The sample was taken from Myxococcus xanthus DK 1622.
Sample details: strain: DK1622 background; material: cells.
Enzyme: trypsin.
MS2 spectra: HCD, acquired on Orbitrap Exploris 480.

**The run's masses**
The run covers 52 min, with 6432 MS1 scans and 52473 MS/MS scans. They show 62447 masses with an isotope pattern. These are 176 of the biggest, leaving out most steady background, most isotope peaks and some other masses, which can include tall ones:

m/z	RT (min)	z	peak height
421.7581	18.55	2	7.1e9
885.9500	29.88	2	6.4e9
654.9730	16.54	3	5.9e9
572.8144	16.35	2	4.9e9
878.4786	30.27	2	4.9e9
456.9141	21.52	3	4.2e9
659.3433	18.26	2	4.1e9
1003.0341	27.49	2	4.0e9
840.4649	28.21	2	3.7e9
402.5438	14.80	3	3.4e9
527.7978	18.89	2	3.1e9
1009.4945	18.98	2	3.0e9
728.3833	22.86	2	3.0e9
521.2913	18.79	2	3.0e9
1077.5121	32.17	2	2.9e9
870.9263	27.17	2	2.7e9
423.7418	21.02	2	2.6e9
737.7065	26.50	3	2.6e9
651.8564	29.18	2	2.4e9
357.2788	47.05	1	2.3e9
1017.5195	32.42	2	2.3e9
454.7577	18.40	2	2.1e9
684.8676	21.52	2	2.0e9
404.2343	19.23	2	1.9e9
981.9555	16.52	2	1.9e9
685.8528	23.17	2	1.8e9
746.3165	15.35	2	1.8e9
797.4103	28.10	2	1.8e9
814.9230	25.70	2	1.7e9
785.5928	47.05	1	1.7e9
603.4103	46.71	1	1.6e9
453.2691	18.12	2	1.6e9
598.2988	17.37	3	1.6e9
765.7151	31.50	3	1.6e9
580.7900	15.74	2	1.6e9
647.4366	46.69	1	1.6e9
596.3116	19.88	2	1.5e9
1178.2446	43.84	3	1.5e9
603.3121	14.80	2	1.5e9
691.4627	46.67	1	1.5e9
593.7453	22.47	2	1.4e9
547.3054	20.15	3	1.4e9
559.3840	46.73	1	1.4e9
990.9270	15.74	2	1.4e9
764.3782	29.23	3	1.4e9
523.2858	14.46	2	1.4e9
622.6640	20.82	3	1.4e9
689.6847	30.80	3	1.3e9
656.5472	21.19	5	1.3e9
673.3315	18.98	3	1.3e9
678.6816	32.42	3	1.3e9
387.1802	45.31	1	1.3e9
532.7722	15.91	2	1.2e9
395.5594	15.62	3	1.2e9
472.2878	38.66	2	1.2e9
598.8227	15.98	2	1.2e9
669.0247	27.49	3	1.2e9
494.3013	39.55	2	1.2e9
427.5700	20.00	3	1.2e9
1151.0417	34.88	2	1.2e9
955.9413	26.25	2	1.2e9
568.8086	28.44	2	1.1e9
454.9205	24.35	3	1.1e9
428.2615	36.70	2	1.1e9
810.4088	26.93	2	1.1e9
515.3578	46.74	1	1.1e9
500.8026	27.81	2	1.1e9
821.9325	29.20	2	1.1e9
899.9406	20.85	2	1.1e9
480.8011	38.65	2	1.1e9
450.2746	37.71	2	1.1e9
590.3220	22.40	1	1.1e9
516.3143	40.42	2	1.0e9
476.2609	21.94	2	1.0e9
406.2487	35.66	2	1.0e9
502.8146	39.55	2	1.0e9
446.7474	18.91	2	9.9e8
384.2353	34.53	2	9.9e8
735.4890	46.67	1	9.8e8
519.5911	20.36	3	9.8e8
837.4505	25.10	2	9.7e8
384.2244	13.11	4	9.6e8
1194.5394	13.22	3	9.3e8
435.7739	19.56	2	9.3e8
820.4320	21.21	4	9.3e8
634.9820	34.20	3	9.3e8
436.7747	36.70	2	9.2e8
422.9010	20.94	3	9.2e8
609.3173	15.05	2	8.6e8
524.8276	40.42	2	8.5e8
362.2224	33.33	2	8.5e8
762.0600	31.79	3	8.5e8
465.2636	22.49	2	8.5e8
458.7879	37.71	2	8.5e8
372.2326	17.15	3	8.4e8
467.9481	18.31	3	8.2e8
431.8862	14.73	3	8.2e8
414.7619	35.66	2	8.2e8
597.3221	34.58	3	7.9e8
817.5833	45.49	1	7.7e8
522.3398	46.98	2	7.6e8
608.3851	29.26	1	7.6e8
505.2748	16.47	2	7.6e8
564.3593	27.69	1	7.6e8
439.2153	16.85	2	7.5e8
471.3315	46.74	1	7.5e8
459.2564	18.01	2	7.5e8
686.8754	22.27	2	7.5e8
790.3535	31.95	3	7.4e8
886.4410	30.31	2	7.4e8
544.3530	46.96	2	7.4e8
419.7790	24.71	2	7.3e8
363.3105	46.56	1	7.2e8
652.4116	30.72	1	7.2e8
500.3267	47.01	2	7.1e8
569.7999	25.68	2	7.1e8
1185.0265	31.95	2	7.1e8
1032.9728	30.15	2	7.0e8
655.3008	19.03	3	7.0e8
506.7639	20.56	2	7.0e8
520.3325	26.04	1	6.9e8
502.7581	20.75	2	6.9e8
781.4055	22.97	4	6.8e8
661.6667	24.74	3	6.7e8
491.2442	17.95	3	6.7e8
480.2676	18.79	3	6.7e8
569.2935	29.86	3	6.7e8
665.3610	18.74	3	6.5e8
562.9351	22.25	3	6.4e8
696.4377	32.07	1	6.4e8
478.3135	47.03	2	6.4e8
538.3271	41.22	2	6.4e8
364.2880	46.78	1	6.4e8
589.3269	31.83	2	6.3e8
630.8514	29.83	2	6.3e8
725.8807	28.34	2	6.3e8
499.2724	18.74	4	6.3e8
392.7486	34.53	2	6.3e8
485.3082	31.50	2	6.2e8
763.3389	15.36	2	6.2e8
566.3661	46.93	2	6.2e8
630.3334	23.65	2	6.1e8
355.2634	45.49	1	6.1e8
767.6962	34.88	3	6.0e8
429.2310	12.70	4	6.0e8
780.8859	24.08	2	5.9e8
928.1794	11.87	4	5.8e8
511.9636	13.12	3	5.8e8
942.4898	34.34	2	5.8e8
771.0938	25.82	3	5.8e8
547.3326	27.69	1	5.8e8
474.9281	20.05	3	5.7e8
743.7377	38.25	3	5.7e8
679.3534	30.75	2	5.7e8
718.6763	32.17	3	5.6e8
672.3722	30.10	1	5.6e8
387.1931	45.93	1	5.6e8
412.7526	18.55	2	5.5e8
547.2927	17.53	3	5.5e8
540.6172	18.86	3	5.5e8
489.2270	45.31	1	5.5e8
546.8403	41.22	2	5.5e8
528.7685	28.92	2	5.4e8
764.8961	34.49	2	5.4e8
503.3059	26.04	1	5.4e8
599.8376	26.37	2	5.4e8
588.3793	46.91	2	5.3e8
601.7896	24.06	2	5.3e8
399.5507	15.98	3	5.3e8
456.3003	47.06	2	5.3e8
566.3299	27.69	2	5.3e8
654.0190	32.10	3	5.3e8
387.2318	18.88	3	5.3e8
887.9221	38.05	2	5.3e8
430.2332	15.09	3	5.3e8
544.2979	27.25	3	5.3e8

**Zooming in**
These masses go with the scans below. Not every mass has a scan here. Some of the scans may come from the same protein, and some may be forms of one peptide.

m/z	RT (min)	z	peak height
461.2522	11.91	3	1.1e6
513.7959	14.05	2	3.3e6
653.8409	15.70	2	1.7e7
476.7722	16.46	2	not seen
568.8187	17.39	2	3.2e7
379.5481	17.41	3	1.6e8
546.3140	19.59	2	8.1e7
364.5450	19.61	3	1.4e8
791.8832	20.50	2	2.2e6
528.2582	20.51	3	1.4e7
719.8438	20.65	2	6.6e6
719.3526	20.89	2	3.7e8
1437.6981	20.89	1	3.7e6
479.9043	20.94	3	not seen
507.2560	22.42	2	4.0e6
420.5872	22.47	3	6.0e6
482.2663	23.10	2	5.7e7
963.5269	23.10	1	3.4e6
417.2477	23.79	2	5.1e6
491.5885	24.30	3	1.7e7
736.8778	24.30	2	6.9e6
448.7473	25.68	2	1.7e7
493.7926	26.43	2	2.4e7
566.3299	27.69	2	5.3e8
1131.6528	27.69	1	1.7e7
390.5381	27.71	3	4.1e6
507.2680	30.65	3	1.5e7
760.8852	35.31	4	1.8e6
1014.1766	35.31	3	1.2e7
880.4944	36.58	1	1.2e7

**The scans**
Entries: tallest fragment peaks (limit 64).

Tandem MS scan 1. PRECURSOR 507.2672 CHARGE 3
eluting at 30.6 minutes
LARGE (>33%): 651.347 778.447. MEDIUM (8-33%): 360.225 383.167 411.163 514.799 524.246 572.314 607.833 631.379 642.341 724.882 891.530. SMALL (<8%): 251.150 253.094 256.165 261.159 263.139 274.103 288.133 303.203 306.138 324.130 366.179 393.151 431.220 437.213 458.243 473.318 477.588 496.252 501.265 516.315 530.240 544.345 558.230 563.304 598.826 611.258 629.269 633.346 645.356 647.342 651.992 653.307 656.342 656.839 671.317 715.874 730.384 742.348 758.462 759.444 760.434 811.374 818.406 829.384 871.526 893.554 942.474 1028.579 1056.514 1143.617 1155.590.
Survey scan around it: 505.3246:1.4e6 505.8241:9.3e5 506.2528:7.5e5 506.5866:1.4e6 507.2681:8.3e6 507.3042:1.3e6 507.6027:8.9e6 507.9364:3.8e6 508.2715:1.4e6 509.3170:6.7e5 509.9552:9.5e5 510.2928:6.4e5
Peak assignments: 303.203 -> y3 +GVK, 360.225 -> y4 +G, 544.345 -> y6 +AL, 631.379 -> y7 +S, 778.447 -> y8 +F, 891.530 -> y9 +L, 514.799 -> y10(2+) +H, 1143.617 -> y11 +D, 572.314 -> y11(2+), 607.833 -> y12(2+) +A, 651.347 -> y13(2+) +S, 724.882 -> y14(2+) +F, 629.269 -> b6, 742.348 -> b7 +L, 524.246 -> b10(2+) +FSA, 760.434 -> y8-18, 563.304 -> y11-18(2+), 598.826 -> y12-18(2+), 642.341 -> y13-18(2+), 715.874 -> y14-18(2+), 288.133 -> b3-18, 611.258 -> b6-18, 501.265 -> precursor-18(3+), 251.150 -> internal-HL, 253.094 -> internal-DH, 261.159 -> internal-LF, 274.103 -> internal-SAD, 324.130 -> internal-ADH, 366.179 -> internal-DHL, 411.163 -> internal-SADH, 437.213 -> internal-ADHL
Interpretation: AFSADHLFSALGGVK
Assignment confidence: almost certain, 99%

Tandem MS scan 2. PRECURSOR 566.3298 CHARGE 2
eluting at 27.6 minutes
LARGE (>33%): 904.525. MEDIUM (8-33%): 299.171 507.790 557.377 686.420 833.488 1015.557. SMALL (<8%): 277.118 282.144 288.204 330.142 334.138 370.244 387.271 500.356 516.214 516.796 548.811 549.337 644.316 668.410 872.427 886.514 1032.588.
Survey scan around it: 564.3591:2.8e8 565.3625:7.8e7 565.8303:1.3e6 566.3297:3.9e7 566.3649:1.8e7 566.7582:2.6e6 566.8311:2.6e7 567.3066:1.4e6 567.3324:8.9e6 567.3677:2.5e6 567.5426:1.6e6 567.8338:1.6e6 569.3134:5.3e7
Peak assignments: 288.204 -> y2 +IR, 387.271 -> y3 +V, 500.356 -> y4 +I, 557.377 -> y5 +G, 686.420 -> y6 +E, 833.488 -> y7 +F, 904.525 -> y8 +A, 1032.588 -> y9 +Q, 516.796 -> y9(2+), 299.171 -> b3 +VQA, 370.244 -> y3-17, 668.410 -> y6-18, 886.514 -> y8-18, 1015.557 -> y9-17, 507.790 -> y9-18(2+), 282.144 -> b3-17, 277.118 -> internal-FE, 334.138 -> internal-FEG
Interpretation: VQAFEGIVIR
Assignment confidence: almost certain, 99%

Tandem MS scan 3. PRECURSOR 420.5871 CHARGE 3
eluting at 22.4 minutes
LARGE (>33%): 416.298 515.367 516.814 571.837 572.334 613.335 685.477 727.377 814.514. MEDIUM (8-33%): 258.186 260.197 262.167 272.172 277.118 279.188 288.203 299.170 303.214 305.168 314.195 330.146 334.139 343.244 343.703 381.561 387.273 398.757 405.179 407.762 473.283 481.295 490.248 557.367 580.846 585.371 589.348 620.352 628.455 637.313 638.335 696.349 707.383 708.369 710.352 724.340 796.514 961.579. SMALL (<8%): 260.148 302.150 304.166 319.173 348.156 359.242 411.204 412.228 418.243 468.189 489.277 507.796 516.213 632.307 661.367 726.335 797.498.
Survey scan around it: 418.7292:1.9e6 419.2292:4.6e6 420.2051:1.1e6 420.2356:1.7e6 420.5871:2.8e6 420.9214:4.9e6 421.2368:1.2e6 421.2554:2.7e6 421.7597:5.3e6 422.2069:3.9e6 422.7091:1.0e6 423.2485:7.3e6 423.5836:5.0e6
Against scan 2, this peptide measures about 128.09 Da heavier. Shared peaks include scan 2's b3. Moved by the same mass: scan 2's y2 to 416.298 (y3 here), y3 to 515.367 (y4 here), y4 to 628.455 (y5 here), y5 to 685.477 (y6 here), y6 to 814.514 (y7 here).
Peak assignments: 303.214 -> y2 +RK, 416.298 -> y3 +I, 515.367 -> y4 +V, 258.186 -> y4(2+), 628.455 -> y5 +I, 685.477 -> y6 +G, 343.244 -> y6(2+), 814.514 -> y7 +E, 407.762 -> y7(2+), 961.579 -> y8 +F, 481.295 -> y8(2+), 516.814 -> y9(2+) +A, 580.846 -> y10(2+) +Q, 299.170 -> b3 +VQA, 632.307 -> b6 +FEG, 796.514 -> y7-18, 797.498 -> y7-17, 398.757 -> y7-18(2+), 571.837 -> y10-18(2+), 572.334 -> y10-17(2+), 727.377 -> b7-18, 277.118 -> internal-FE, 330.146 -> internal-AFE-18, 334.139 -> internal-FEG, 348.156 -> internal-AFE, 405.179 -> internal-AFEG
Interpretation: VQAFEGIVIRK
Assignment confidence: almost certain, 99%

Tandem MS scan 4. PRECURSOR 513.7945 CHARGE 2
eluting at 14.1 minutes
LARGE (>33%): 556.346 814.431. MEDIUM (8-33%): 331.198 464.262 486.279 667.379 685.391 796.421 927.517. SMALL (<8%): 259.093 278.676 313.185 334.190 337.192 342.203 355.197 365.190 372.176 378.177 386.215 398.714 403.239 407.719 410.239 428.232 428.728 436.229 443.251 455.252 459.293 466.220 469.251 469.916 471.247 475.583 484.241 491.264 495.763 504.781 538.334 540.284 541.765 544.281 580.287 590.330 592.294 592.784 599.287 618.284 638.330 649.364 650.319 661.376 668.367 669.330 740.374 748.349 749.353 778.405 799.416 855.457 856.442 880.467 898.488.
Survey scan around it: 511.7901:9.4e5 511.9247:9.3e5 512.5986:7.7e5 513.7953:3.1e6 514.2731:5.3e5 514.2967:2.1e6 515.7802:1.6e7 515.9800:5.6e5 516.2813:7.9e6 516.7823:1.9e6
Peak assignments: 331.198 -> y3 +PSK, 459.293 -> y4 +K, 556.346 -> y5 +P, 278.676 -> y5(2+), 685.391 -> y6 +E, 814.431 -> y7 +E, 407.719 -> y7(2+), 927.517 -> y8 +I, 464.262 -> y8(2+), 342.203 -> b3 +VIE, 471.247 -> b4 +E, 313.185 -> y3-18, 538.334 -> y5-18, 667.379 -> y6-18, 668.367 -> y6-17, 334.190 -> y6-18(2+), 796.421 -> y7-18, 398.714 -> y7-18(2+), 455.252 -> y8-18(2+), 443.251 -> a4, 259.093 -> internal-EE, 355.197 -> internal-EPK, 372.176 -> internal-IEE, 410.239 -> internal-PKPS, 484.241 -> internal-EEPK
Interpretation: VIEEPKPSK
Assignment confidence: almost certain, 99%

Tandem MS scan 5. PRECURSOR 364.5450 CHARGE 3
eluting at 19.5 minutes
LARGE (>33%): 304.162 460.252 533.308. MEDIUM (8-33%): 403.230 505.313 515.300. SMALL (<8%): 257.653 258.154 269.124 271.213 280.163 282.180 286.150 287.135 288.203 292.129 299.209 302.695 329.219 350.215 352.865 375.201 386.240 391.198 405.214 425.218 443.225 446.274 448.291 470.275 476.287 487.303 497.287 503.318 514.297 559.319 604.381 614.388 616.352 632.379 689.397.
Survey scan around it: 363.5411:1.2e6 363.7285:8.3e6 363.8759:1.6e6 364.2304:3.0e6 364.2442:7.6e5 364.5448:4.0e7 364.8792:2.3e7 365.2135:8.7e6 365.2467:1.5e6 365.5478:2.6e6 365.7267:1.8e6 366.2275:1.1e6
Peak assignments: 304.162 -> y2 +ER, 403.230 -> y3 +V, 460.252 -> y4 +G, 559.319 -> y5 +V, 280.163 -> y5(2+), 329.219 -> b3 +KLS, 476.287 -> b4 +F, 533.308 -> b5 +G, 632.379 -> b6 +V, 689.397 -> b7 +G, 286.150 -> y2-18, 287.135 -> y2-17, 443.225 -> y4-17, 515.300 -> b5-18, 258.154 -> b5-18(2+), 448.291 -> a4, 505.313 -> a5, 604.381 -> a6, 292.129 -> internal-SFG, 391.198 -> internal-SFGV, 405.214 -> internal-LSFG
Interpretation: KLSFGVGVER
Assignment confidence: almost certain, 99%

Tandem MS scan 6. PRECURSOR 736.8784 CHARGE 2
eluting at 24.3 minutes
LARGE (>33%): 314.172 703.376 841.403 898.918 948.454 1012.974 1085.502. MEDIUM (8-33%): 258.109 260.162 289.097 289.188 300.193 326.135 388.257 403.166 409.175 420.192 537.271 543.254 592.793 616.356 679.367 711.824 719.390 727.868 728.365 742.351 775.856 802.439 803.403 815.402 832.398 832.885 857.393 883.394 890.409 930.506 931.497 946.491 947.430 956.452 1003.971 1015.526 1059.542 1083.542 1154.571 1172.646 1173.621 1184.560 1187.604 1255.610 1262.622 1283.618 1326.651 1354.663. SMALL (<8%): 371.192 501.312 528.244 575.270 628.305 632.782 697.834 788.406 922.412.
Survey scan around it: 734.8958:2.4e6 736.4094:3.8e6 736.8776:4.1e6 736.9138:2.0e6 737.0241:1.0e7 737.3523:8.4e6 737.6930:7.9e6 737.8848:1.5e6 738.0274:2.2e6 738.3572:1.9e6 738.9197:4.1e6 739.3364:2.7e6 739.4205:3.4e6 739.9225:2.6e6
Peak assignments: 289.188 -> y3 +AAK, 388.257 -> y4 +V, 616.356 -> y6 +VE, 788.406 -> y8 +GD, 679.367 -> y13(2+), 742.351 -> b7, 857.393 -> b8 +D, 956.452 -> b9 +V, 1085.502 -> b10 +E, 543.254 -> b10(2+), 1184.560 -> b11 +V, 592.793 -> b11(2+), 1255.610 -> b12 +A, 628.305 -> b12(2+), 1326.651 -> b13 +A, 420.192 -> b8-18(2+), 727.868 -> precursor-18(2+), 728.365 -> precursor-17(2+), 371.192 -> internal-EVAA
Interpretation: DRGWGIGDVEVAAK
Assignment confidence: almost certain, 98%

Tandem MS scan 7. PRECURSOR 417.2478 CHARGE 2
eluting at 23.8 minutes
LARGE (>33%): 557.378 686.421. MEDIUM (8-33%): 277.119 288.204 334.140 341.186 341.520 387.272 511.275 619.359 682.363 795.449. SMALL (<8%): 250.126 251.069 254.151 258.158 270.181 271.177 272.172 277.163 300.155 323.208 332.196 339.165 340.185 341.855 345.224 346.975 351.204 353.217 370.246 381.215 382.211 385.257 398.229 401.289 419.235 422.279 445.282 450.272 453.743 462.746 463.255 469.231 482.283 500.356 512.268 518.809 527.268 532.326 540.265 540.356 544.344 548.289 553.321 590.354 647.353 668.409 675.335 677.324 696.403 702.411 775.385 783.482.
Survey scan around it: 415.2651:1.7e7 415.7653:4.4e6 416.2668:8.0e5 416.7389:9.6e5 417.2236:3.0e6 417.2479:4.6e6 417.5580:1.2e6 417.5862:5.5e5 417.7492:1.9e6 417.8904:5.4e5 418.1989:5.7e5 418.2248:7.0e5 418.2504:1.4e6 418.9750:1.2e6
Relative to scan 2, the neutral mass is about 298.16 Da lighter. Recurring here: that scan's y2, y3, y4, y5 and y6.
Peak assignments: 288.204 -> y2 +IR, 387.272 -> y3 +V, 500.356 -> y4 +I, 557.378 -> y5 +G, 686.421 -> y6 +E, 277.119 -> b2 +FE, 334.140 -> b3 +G, 271.177 -> y2-17, 370.246 -> y3-17, 540.356 -> y5-17, 668.409 -> y6-18, 270.181 -> internal-GIV, 300.155 -> internal-EGI
Interpretation: FEGIVIR
Assignment confidence: almost certain, 99%

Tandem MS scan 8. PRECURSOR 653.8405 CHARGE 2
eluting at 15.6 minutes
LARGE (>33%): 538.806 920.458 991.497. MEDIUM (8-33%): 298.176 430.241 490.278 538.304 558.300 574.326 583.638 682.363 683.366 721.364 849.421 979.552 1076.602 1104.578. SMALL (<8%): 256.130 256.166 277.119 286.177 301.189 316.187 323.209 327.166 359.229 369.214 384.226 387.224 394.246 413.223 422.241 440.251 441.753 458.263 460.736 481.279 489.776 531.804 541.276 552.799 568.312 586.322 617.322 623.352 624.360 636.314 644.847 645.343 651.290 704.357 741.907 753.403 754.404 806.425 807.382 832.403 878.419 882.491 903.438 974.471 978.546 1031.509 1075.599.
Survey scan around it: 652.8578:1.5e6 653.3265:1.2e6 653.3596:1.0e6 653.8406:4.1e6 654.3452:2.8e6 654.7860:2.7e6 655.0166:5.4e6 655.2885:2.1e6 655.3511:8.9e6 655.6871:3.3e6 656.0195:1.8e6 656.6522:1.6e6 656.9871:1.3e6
Peak assignments: 430.241 -> y4, 558.300 -> y5 +Q, 721.364 -> y6 +Y, 849.421 -> y7 +Q, 920.458 -> y8 +A, 460.736 -> y8(2+), 991.497 -> y9 +A, 1104.578 -> y10 +L, 552.799 -> y10(2+), 316.187 -> b3 +TTL, 387.224 -> b4 +A, 458.263 -> b5 +A, 586.322 -> b6 +Q, 541.276 -> y5-17, 832.403 -> y7-17, 903.438 -> y8-17, 974.471 -> y9-17, 298.176 -> b3-18, 369.214 -> b4-18, 440.251 -> b5-18, 568.312 -> b6-18, 359.229 -> a4, 256.130 -> internal-PSA, 256.166 -> internal-LAA, 286.177 -> internal-TLA, 384.226 -> internal-LAAQ
Interpretation: TTLAAQYQPSAR
Assignment confidence: almost certain, 99%

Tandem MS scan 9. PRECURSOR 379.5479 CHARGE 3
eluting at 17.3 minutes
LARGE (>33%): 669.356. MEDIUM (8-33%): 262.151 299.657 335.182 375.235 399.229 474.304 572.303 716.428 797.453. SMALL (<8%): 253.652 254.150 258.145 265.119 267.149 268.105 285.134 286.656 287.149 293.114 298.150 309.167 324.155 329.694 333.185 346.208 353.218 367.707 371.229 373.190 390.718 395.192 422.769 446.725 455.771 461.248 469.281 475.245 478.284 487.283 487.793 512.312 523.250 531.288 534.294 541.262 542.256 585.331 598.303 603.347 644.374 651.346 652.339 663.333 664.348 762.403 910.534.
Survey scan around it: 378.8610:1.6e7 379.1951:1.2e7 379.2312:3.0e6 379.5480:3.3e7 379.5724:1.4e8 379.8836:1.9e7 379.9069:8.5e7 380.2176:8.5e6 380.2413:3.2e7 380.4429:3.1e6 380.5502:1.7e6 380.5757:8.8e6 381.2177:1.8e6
Peak assignments: 262.151 -> y2 +SR, 375.235 -> y3 +L, 474.304 -> y4 +V, 603.347 -> y5 +E, 716.428 -> y6 +I, 422.769 -> y7(2+) +K, 487.283 -> y8(2+) +E, 293.114 -> b2 +YE, 534.294 -> b4 +KI, 663.333 -> b5 +E, 762.403 -> b6 +V, 585.331 -> y5-18, 478.284 -> y8-18(2+), 373.190 -> b6-17(2+), 265.119 -> a2, 353.218 -> internal-EKI-18, 371.229 -> internal-EKI
Interpretation: YEKIEVLSR
Assignment confidence: almost certain, 99%
Further peaks fit a co-eluting peptide: LIIKPPEAQK [z=3] - 346.208 -> y3, 572.303 -> y5, 669.356 -> y6, 797.453 -> y7, 910.534 -> y8

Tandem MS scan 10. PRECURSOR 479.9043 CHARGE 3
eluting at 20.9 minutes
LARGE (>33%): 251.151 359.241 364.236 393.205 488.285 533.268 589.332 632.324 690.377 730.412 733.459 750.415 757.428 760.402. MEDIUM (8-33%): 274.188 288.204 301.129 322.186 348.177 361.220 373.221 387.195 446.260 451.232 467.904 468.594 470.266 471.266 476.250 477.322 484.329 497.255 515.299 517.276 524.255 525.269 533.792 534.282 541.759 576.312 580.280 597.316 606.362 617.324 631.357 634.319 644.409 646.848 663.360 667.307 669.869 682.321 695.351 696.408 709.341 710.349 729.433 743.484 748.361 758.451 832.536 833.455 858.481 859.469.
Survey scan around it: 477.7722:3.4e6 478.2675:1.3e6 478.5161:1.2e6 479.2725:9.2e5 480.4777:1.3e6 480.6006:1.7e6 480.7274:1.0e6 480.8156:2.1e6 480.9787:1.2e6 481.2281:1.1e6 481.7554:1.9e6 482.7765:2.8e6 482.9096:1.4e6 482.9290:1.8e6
Peak assignments: 274.188 -> y2 +VR, 361.220 -> y3 +S, 476.250 -> y4 +D, 533.268 -> y5 +G, 634.319 -> y6 +T, 748.361 -> y7 +N, 525.269 -> b5-18
Interpretation: QDVTVFNTGDSVR
Assignment confidence: highly likely, 90%
Further peaks fit a co-eluting peptide: LLHLSGETTEALR [z=3] - 288.204 -> y2, 359.241 -> y3, 364.236 -> b3, 477.322 -> b4, 488.285 -> y4, 589.332 -> y5, 690.377 -> y6, 750.415 -> b7

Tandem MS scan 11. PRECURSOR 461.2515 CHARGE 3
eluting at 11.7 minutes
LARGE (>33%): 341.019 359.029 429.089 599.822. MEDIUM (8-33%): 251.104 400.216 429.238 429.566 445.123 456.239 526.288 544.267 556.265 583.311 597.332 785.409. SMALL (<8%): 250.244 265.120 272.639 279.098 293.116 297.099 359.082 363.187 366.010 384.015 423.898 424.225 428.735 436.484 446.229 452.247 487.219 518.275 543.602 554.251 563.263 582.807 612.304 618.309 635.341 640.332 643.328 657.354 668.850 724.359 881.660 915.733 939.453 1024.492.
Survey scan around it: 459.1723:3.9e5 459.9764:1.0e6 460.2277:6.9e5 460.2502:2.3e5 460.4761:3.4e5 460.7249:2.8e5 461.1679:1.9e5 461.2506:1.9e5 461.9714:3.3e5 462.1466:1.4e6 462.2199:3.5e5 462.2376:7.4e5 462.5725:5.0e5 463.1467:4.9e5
Peak assignments: 597.332 -> y5, 544.267 -> b5, 272.639 -> b5(2+), 657.354 -> b6 +I, 785.409 -> b7 +Q, 518.275 -> b9(2+) +HI, 582.807 -> b10(2+) +E, 618.309 -> b11(2+) +A, 640.332 -> b6-17, 583.311 -> b10(2+) isotope
Interpretation: MRNAAIQHIEAK
Assignment confidence: highly likely, 90%

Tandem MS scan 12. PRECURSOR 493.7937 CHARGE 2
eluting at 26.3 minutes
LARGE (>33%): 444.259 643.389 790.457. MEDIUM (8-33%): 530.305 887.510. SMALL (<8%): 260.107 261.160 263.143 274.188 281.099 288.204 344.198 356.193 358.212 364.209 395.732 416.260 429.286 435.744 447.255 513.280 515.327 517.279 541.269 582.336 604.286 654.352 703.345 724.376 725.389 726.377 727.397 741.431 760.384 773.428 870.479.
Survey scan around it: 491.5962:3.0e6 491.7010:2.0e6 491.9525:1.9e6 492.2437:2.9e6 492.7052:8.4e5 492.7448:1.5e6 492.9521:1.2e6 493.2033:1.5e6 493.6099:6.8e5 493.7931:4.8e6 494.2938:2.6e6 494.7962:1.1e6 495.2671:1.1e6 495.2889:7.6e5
Peak assignments: 288.204 -> y2 +LR, 416.260 -> y3 +Q, 530.305 -> y4 +N, 643.389 -> y5 +I, 790.457 -> y6 +F, 395.732 -> y6(2+), 887.510 -> y7 +P, 444.259 -> y7(2+), 344.198 -> b3 +VPF, 513.280 -> y4-17, 773.428 -> y6-17, 870.479 -> y7-17, 435.744 -> y7-17(2+), 261.160 -> internal-FI, 356.193 -> internal-INQ, 358.212 -> internal-PFI
Interpretation: VPFINQLR
Assignment confidence: almost certain, 99%

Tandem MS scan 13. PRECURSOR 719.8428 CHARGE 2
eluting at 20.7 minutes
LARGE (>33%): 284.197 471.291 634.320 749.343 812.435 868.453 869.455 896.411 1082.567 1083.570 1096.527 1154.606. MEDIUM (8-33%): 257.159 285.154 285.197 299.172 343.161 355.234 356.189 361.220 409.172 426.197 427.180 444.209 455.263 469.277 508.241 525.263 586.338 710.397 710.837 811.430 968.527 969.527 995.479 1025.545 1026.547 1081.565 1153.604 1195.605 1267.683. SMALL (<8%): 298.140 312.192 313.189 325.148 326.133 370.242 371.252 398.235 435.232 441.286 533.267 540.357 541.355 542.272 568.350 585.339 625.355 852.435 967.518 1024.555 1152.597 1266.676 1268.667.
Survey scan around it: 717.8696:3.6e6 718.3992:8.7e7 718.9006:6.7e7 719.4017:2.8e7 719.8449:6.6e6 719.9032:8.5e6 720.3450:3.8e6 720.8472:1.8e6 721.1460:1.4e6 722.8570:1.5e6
Against scan 10, the neutral mass is about 0.98 Da heavier. The peaks in common include scan 10's y3, y5 and y6. Shifted by that mass: scan 10's y7 to 749.343.
Peak assignments: 361.220 -> y3 +SVR, 533.267 -> y5 +GD, 634.320 -> y6 +T, 749.343 -> y7 +N[+0.9840], 896.411 -> y8 +F, 995.479 -> y9 +V, 1096.527 -> y10 +T, 1195.605 -> y11 +V, 343.161 -> b3 +QDV, 444.209 -> b4 +T, 257.159 -> y2-17, 325.148 -> b3-18, 326.133 -> b3-17, 426.197 -> b4-18, 427.180 -> b4-17, 525.263 -> b5-18, 710.837 -> precursor-18(2+)
Interpretation: QDVTVFN[+0.9840]TGDSVR
Assignment confidence: almost certain, 99%

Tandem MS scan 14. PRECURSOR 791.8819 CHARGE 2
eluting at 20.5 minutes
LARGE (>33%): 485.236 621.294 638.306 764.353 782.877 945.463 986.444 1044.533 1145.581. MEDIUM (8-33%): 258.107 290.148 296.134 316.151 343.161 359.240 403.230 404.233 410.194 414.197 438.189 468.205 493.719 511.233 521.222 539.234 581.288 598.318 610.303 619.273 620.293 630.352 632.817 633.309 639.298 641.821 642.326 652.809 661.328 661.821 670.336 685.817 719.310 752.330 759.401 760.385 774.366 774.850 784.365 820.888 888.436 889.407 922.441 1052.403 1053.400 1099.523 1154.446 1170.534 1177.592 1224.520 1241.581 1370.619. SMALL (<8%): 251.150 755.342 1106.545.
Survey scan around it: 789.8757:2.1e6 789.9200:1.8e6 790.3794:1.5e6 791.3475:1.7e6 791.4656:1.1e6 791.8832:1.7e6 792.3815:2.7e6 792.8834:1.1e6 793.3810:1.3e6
Peak assignments: 359.240 -> y3 +ALR, 630.352 -> y6 +GVD, 759.401 -> y7 +E, 888.436 -> y8 +E, 945.463 -> y9 +G, 1044.533 -> y10 +V, 1145.581 -> y11 +T, 641.821 -> y12(2+) +H, 670.336 -> y13(2+) +G, 438.189 -> b4, 539.234 -> b5 +T, 638.306 -> b6 +V, 1224.520 -> b12, 632.817 -> y12-18(2+), 633.309 -> y12-17(2+), 661.328 -> y13-18(2+), 661.821 -> y13-17(2+), 521.222 -> b5-18, 620.293 -> b6-18, 468.205 -> b9-18(2+), 410.194 -> a4, 782.877 -> precursor-18(2+), 296.134 -> internal-GHT, 343.161 -> internal-GVDA, 642.326 -> y12(2+) isotope
Interpretation: GWGHTVGEEGVDALR
Assignment confidence: almost certain, 99%

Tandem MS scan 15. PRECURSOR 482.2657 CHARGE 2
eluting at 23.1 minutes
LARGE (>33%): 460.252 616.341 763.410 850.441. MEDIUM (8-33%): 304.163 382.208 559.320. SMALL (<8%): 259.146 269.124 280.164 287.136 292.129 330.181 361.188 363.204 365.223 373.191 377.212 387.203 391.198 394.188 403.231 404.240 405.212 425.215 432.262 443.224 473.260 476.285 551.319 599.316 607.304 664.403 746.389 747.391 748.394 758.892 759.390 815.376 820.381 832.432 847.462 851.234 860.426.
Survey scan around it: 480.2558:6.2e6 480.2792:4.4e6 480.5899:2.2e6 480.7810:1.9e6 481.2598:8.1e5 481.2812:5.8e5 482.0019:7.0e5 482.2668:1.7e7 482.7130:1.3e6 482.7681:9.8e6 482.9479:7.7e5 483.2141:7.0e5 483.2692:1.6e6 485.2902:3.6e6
Against scan 5, this peptide measures about 128.10 Da lighter. Shared peaks include that scan's y2, y3, y4, y5 and y5(2+). Shifted by that mass: scan 5's b5 to 405.212 (b4 here).
Peak assignments: 304.163 -> y2 +ER, 403.231 -> y3 +V, 460.252 -> y4 +G, 559.320 -> y5 +V, 280.164 -> y5(2+), 616.341 -> y6 +G, 763.410 -> y7 +F, 382.208 -> y7(2+), 850.441 -> y8 +S, 405.212 -> b4, 287.136 -> y2-17, 443.224 -> y4-17, 599.316 -> y6-17, 746.389 -> y7-17, 832.432 -> y8-18, 330.181 -> b3-18, 387.203 -> b4-18, 473.260 -> precursor-18(2+), 292.129 -> internal-SFG, 361.188 -> internal-FGVG, 391.198 -> internal-SFGV
Interpretation: LSFGVGVER
Assignment confidence: almost certain, 99%

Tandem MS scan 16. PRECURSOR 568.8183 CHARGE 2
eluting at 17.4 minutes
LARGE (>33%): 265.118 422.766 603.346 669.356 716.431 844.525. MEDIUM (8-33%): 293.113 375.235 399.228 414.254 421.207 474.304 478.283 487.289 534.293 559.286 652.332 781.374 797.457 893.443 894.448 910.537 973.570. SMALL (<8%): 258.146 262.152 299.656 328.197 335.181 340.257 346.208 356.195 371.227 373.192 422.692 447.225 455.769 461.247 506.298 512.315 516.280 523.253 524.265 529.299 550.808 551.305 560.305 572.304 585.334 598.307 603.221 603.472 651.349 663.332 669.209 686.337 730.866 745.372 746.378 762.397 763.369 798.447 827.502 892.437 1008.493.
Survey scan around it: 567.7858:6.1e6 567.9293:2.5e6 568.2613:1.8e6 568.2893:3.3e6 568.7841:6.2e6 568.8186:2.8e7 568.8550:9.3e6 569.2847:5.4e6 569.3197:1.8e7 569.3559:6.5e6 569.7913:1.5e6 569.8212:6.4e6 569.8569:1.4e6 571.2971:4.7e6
Same neutral mass as scan 9, at another charge and at about the same time. Shared peaks include that scan's b6, y2, y3, y4, y5, y6, y7(2+) and y8(2+).
Peak assignments: 262.152 -> y2 +SR, 375.235 -> y3 +L, 474.304 -> y4 +V, 603.346 -> y5 +E, 716.431 -> y6 +I, 844.525 -> y7 +K, 422.766 -> y7(2+), 973.570 -> y8 +E, 487.289 -> y8(2+), 293.113 -> b2 +YE, 421.207 -> b3 +K, 534.293 -> b4 +I, 663.332 -> b5 +E, 762.397 -> b6 +V, 585.334 -> y5-18, 827.502 -> y7-17, 414.254 -> y7-17(2+), 478.283 -> y8-18(2+), 516.280 -> b4-18, 745.372 -> b6-17, 373.192 -> b6-17(2+), 265.118 -> a2, 506.298 -> a4, 560.305 -> precursor-17(2+), 258.146 -> internal-EK, 371.227 -> internal-EKI
Interpretation: YEKIEVLSR
Assignment confidence: almost certain, 99%
Further peaks fit a co-eluting peptide: GANLEGATFEK [z=2] - 356.195 -> b4, 652.332 -> y6, 781.374 -> y7, 1008.493 -> y9

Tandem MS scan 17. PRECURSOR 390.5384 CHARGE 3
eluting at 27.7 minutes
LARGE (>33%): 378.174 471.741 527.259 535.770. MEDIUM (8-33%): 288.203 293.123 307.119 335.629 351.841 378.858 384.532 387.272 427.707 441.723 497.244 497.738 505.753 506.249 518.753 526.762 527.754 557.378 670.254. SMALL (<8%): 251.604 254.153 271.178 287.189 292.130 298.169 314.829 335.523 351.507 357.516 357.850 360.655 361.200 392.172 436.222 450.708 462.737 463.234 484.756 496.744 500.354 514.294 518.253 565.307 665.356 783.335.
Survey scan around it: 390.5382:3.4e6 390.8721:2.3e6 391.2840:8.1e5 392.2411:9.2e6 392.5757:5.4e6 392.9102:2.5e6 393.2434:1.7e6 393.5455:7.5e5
Against scan 2, the neutral mass is about 37.95 Da heavier. Shared peaks include scan 2's y2, y3, y4 and y5. Shifted by that mass, divided by the ion's charge: scan 2's y9(2+) to 535.770.
Peak assignments: 288.203 -> y2 +IR, 387.272 -> y3 +V, 500.354 -> y4 +I, 557.378 -> y5 +G, 436.222 -> y7(2+) +FE[+37.9469], 471.741 -> y8(2+) +A, 314.829 -> y8(3+), 535.770 -> y9(2+) +Q, 357.516 -> y9(3+), 670.254 -> b6, 783.335 -> b7 +I, 427.707 -> y7-17(2+), 462.737 -> y8-18(2+), 526.762 -> y9-18(2+), 527.259 -> y9-17(2+), 271.178 -> a3, 384.532 -> precursor-18(3+), 357.850 -> y9(3+) isotope
Interpretation: VQAFEGIVIR with a calcium ion in place of two protons (+37.947 Da) (unlocalised)
Assignment confidence: highly likely, 90%

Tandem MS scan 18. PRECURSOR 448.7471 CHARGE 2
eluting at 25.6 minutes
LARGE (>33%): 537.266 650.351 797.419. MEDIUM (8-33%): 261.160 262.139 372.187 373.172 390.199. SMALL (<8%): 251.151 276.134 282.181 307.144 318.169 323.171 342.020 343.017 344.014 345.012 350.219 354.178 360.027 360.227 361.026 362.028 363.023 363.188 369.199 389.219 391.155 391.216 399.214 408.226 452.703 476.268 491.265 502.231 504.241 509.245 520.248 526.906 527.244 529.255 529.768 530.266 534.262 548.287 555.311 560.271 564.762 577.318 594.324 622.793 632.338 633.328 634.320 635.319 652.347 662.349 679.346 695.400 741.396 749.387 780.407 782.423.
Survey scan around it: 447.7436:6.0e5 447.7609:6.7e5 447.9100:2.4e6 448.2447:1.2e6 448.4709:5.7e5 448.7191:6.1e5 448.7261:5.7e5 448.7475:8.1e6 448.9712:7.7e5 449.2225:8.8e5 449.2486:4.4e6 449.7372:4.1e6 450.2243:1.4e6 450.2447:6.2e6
Peak assignments: 262.139 -> y2 +DK, 390.199 -> y3 +Q, 537.266 -> y4 +F, 650.351 -> y5 +L, 797.419 -> y6 +F, 399.214 -> y6(2+), 360.227 -> b3 +VFL, 372.187 -> y3-18, 373.172 -> y3-17, 632.338 -> y5-18, 633.328 -> y5-17, 261.160 -> internal-FL, 276.134 -> internal-FQ, 389.219 -> internal-LFQ, 408.226 -> internal-FLF
Interpretation: VFLFQDK
Assignment confidence: almost certain, 99%

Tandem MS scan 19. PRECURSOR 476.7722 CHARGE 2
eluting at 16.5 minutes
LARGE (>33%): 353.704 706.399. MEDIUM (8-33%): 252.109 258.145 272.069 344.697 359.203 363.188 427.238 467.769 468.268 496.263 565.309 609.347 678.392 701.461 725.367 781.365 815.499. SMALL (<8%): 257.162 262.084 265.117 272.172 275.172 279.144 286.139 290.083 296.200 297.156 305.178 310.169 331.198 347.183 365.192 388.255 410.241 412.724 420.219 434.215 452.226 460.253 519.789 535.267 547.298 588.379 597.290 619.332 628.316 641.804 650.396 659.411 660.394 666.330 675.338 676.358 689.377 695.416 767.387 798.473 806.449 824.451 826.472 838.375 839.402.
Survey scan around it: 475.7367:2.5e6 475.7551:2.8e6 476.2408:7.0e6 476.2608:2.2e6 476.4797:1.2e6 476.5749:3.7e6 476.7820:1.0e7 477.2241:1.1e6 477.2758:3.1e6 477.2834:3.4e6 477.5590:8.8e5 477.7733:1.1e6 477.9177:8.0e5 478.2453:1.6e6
Peak assignments: 272.172 -> y2 +PR, 359.203 -> y3 +S, 496.263 -> y4 +H, 609.347 -> y5 +L, 305.178 -> y5(2+), 706.399 -> y6 +P, 353.704 -> y6(2+), 427.238 -> y7(2+) +F, 689.377 -> y6-17, 344.697 -> y6-18(2+), 467.769 -> precursor-18(2+)
Interpretation: VFPLHSPR
Assignment confidence: almost certain, 99%
Further peaks fit a co-eluting peptide: HNLSLLQK [z=2] - 252.109 -> b2, 275.172 -> y2, 365.192 -> b3, 388.255 -> y3, 452.226 -> b4, 565.309 -> b5, 678.392 -> b6, 701.461 -> y6, 806.449 -> b7, 815.499 -> y7

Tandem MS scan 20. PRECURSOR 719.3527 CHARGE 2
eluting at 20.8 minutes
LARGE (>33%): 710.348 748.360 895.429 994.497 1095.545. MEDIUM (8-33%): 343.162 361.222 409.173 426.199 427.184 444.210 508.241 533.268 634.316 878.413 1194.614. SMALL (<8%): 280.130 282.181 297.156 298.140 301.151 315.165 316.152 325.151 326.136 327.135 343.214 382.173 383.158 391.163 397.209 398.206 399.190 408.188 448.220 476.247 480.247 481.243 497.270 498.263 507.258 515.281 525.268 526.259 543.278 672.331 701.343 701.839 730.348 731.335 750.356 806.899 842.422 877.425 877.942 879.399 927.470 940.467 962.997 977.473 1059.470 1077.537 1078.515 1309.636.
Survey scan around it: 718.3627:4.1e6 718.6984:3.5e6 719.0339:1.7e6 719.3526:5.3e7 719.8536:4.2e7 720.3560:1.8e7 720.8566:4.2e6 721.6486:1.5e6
The same neutral mass as scan 10, at another charge and at about the same time. Recurring here: that scan's y3, y4, y5, y6 and y7.
Peak assignments: 361.222 -> y3 +SVR, 476.247 -> y4 +D, 533.268 -> y5 +G, 634.316 -> y6 +T, 748.360 -> y7 +N, 895.429 -> y8 +F, 448.220 -> y8(2+), 994.497 -> y9 +V, 1095.545 -> y10 +T, 1194.614 -> y11 +V, 1309.636 -> y12 +D, 343.162 -> b3 +QDV, 444.210 -> b4 +T, 543.278 -> b5 +V, 730.348 -> y7-18, 731.335 -> y7-17, 877.425 -> y8-18, 977.473 -> y9-17, 1077.537 -> y10-18, 1078.515 -> y10-17, 325.151 -> b3-18, 326.136 -> b3-17, 426.199 -> b4-18, 427.184 -> b4-17, 525.268 -> b5-18, 672.331 -> b6-18, 1059.470 -> b10-18, 315.165 -> a3, 515.281 -> a5, 710.348 -> precursor-18(2+), 298.140 -> internal-DVT-18, 316.152 -> internal-DVT
Interpretation: QDVTVFNTGDSVR
Assignment confidence: almost certain, 99%

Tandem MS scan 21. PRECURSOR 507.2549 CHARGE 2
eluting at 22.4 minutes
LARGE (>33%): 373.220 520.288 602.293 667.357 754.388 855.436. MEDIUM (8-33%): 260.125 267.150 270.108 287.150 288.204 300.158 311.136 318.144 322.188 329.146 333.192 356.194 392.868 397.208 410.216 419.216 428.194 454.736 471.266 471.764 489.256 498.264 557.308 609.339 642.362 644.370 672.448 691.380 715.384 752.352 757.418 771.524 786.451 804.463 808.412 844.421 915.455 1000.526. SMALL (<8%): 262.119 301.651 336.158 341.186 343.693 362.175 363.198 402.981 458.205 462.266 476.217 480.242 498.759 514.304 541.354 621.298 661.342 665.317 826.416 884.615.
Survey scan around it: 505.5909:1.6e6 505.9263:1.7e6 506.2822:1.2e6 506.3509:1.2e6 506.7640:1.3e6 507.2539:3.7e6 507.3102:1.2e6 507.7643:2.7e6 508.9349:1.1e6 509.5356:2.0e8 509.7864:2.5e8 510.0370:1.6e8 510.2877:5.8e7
Peak assignments: 373.220 -> y3 +PTR, 520.288 -> y4 +F, 667.357 -> y5 +F, 754.388 -> y6 +S, 855.436 -> y7 +T, 260.125 -> b3 +SAT, 356.194 -> y3-17, 419.216 -> y7-18(2+), 454.736 -> y8-18(2+), 329.146 -> b4-18, 476.217 -> b5-18, 318.144 -> internal-TSF-18, 336.158 -> internal-TSF
Interpretation: SATSFFPTR
Assignment confidence: almost certain, 99%

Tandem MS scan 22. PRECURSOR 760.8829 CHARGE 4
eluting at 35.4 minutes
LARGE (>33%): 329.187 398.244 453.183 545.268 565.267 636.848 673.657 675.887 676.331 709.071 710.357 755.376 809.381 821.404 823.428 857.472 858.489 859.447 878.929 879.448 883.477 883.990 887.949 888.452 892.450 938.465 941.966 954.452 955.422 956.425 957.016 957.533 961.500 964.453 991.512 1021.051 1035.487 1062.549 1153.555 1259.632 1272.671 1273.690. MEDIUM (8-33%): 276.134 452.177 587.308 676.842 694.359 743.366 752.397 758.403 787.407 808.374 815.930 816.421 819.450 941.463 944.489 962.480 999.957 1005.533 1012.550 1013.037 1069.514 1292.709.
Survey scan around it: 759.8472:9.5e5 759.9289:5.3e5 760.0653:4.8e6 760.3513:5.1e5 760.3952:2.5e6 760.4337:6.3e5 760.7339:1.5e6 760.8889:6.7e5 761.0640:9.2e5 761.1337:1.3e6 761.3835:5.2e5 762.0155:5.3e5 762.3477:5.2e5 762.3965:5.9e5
Peak assignments: 587.308 -> y4, 821.404 -> y6 +AY, 991.512 -> y8 +GL, 1062.549 -> y9 +A, 1272.671 -> y11 +PL, 636.848 -> y11(2+), 694.359 -> y12(2+) +D, 787.407 -> y14(2+) +SV, 815.930 -> y15(2+) +G, 859.447 -> y16(2+) +S, 887.949 -> y17(2+) +G, 944.489 -> y18(2+) +L, 710.357 -> b8, 823.428 -> b9 +L, 938.465 -> b10 +D, 1153.555 -> b12 +SQ, 878.929 -> y17-18(2+), 879.448 -> y17-17(2+), 888.452 -> y17(2+) isotope
Interpretation: GPDGAQLALDSQLGSGSVDPLAGLAYQHFR
Assignment confidence: highly likely, 90%

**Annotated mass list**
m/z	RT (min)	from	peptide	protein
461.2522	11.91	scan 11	MRNAAIQHIEAK	rplS
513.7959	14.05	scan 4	VIEEPKPSK	rplS
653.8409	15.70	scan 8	TTLAAQYQPSAR	Transporter (Q1CWY2)
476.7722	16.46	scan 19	VFPLHSPR	rplS
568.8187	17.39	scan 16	YEKIEVLSR	rplS
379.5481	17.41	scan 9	YEKIEVLSR	rplS
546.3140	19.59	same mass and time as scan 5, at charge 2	KLSFGVGVER	rplS
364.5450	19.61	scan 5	KLSFGVGVER	rplS
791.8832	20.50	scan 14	GWGHTVGEEGVDALR	Transporter (Q1CWY2)
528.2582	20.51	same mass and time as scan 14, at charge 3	GWGHTVGEEGVDALR	Transporter (Q1CWY2)
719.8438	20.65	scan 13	QDVTVFN[+0.9840]TGDSVR	rplS
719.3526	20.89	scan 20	QDVTVFNTGDSVR	rplS
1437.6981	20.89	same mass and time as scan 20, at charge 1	QDVTVFNTGDSVR	rplS
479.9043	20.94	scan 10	QDVTVFNTGDSVR	rplS
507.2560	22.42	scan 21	SATSFFPTR	Transporter (Q1CWY2)
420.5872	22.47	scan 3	VQAFEGIVIRK	rplS
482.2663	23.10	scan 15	LSFGVGVER	rplS
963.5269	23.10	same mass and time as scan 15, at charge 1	LSFGVGVER	rplS
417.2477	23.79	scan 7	FEGIVIR	rplS
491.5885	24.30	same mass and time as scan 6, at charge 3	DRGWGIGDVEVAAK	Transporter (Q1CWY2)
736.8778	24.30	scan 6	DRGWGIGDVEVAAK	Transporter (Q1CWY2)
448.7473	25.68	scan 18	VFLFQDK	Transporter (Q1CWY2)
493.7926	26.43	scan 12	VPFINQLR	Transporter (Q1CWY2)
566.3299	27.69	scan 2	VQAFEGIVIR	rplS
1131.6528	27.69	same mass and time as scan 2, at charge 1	VQAFEGIVIR	rplS
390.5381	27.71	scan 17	VQAFEGIVIR plus a calcium ion in place of two protons (+37.947 Da), site not determined	rplS
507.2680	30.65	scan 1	AFSADHLFSALGGVK	Transporter (Q1CWY2)
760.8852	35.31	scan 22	GPDGAQLALDSQLGSGSVDPLAGLAYQHFR	Transporter (Q1CWY2)
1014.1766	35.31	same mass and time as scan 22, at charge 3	GPDGAQLALDSQLGSGSVDPLAGLAYQHFR	Transporter (Q1CWY2)
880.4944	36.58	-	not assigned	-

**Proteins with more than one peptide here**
- Scans 1, 6, 8, 12, 14, 18, 21 and 22: 8 peptides of Transporter (MXAN_6976, Q1CWY2). These scans cover residues 21-35, 74-109, 118-147, 155-163, 176-187 and 247-254 of its 271 residues.
- Scans 2, 3, 4, 5, 7, 9, 10, 11, 13, 15, 16, 17, 19 and 20: 10 peptides of Large ribosomal subunit protein bL19 (rplS, Q1D6I1). These scans cover residues 1-12, 16-28, 41-51, 64-90 and 113-121 of its 127 residues.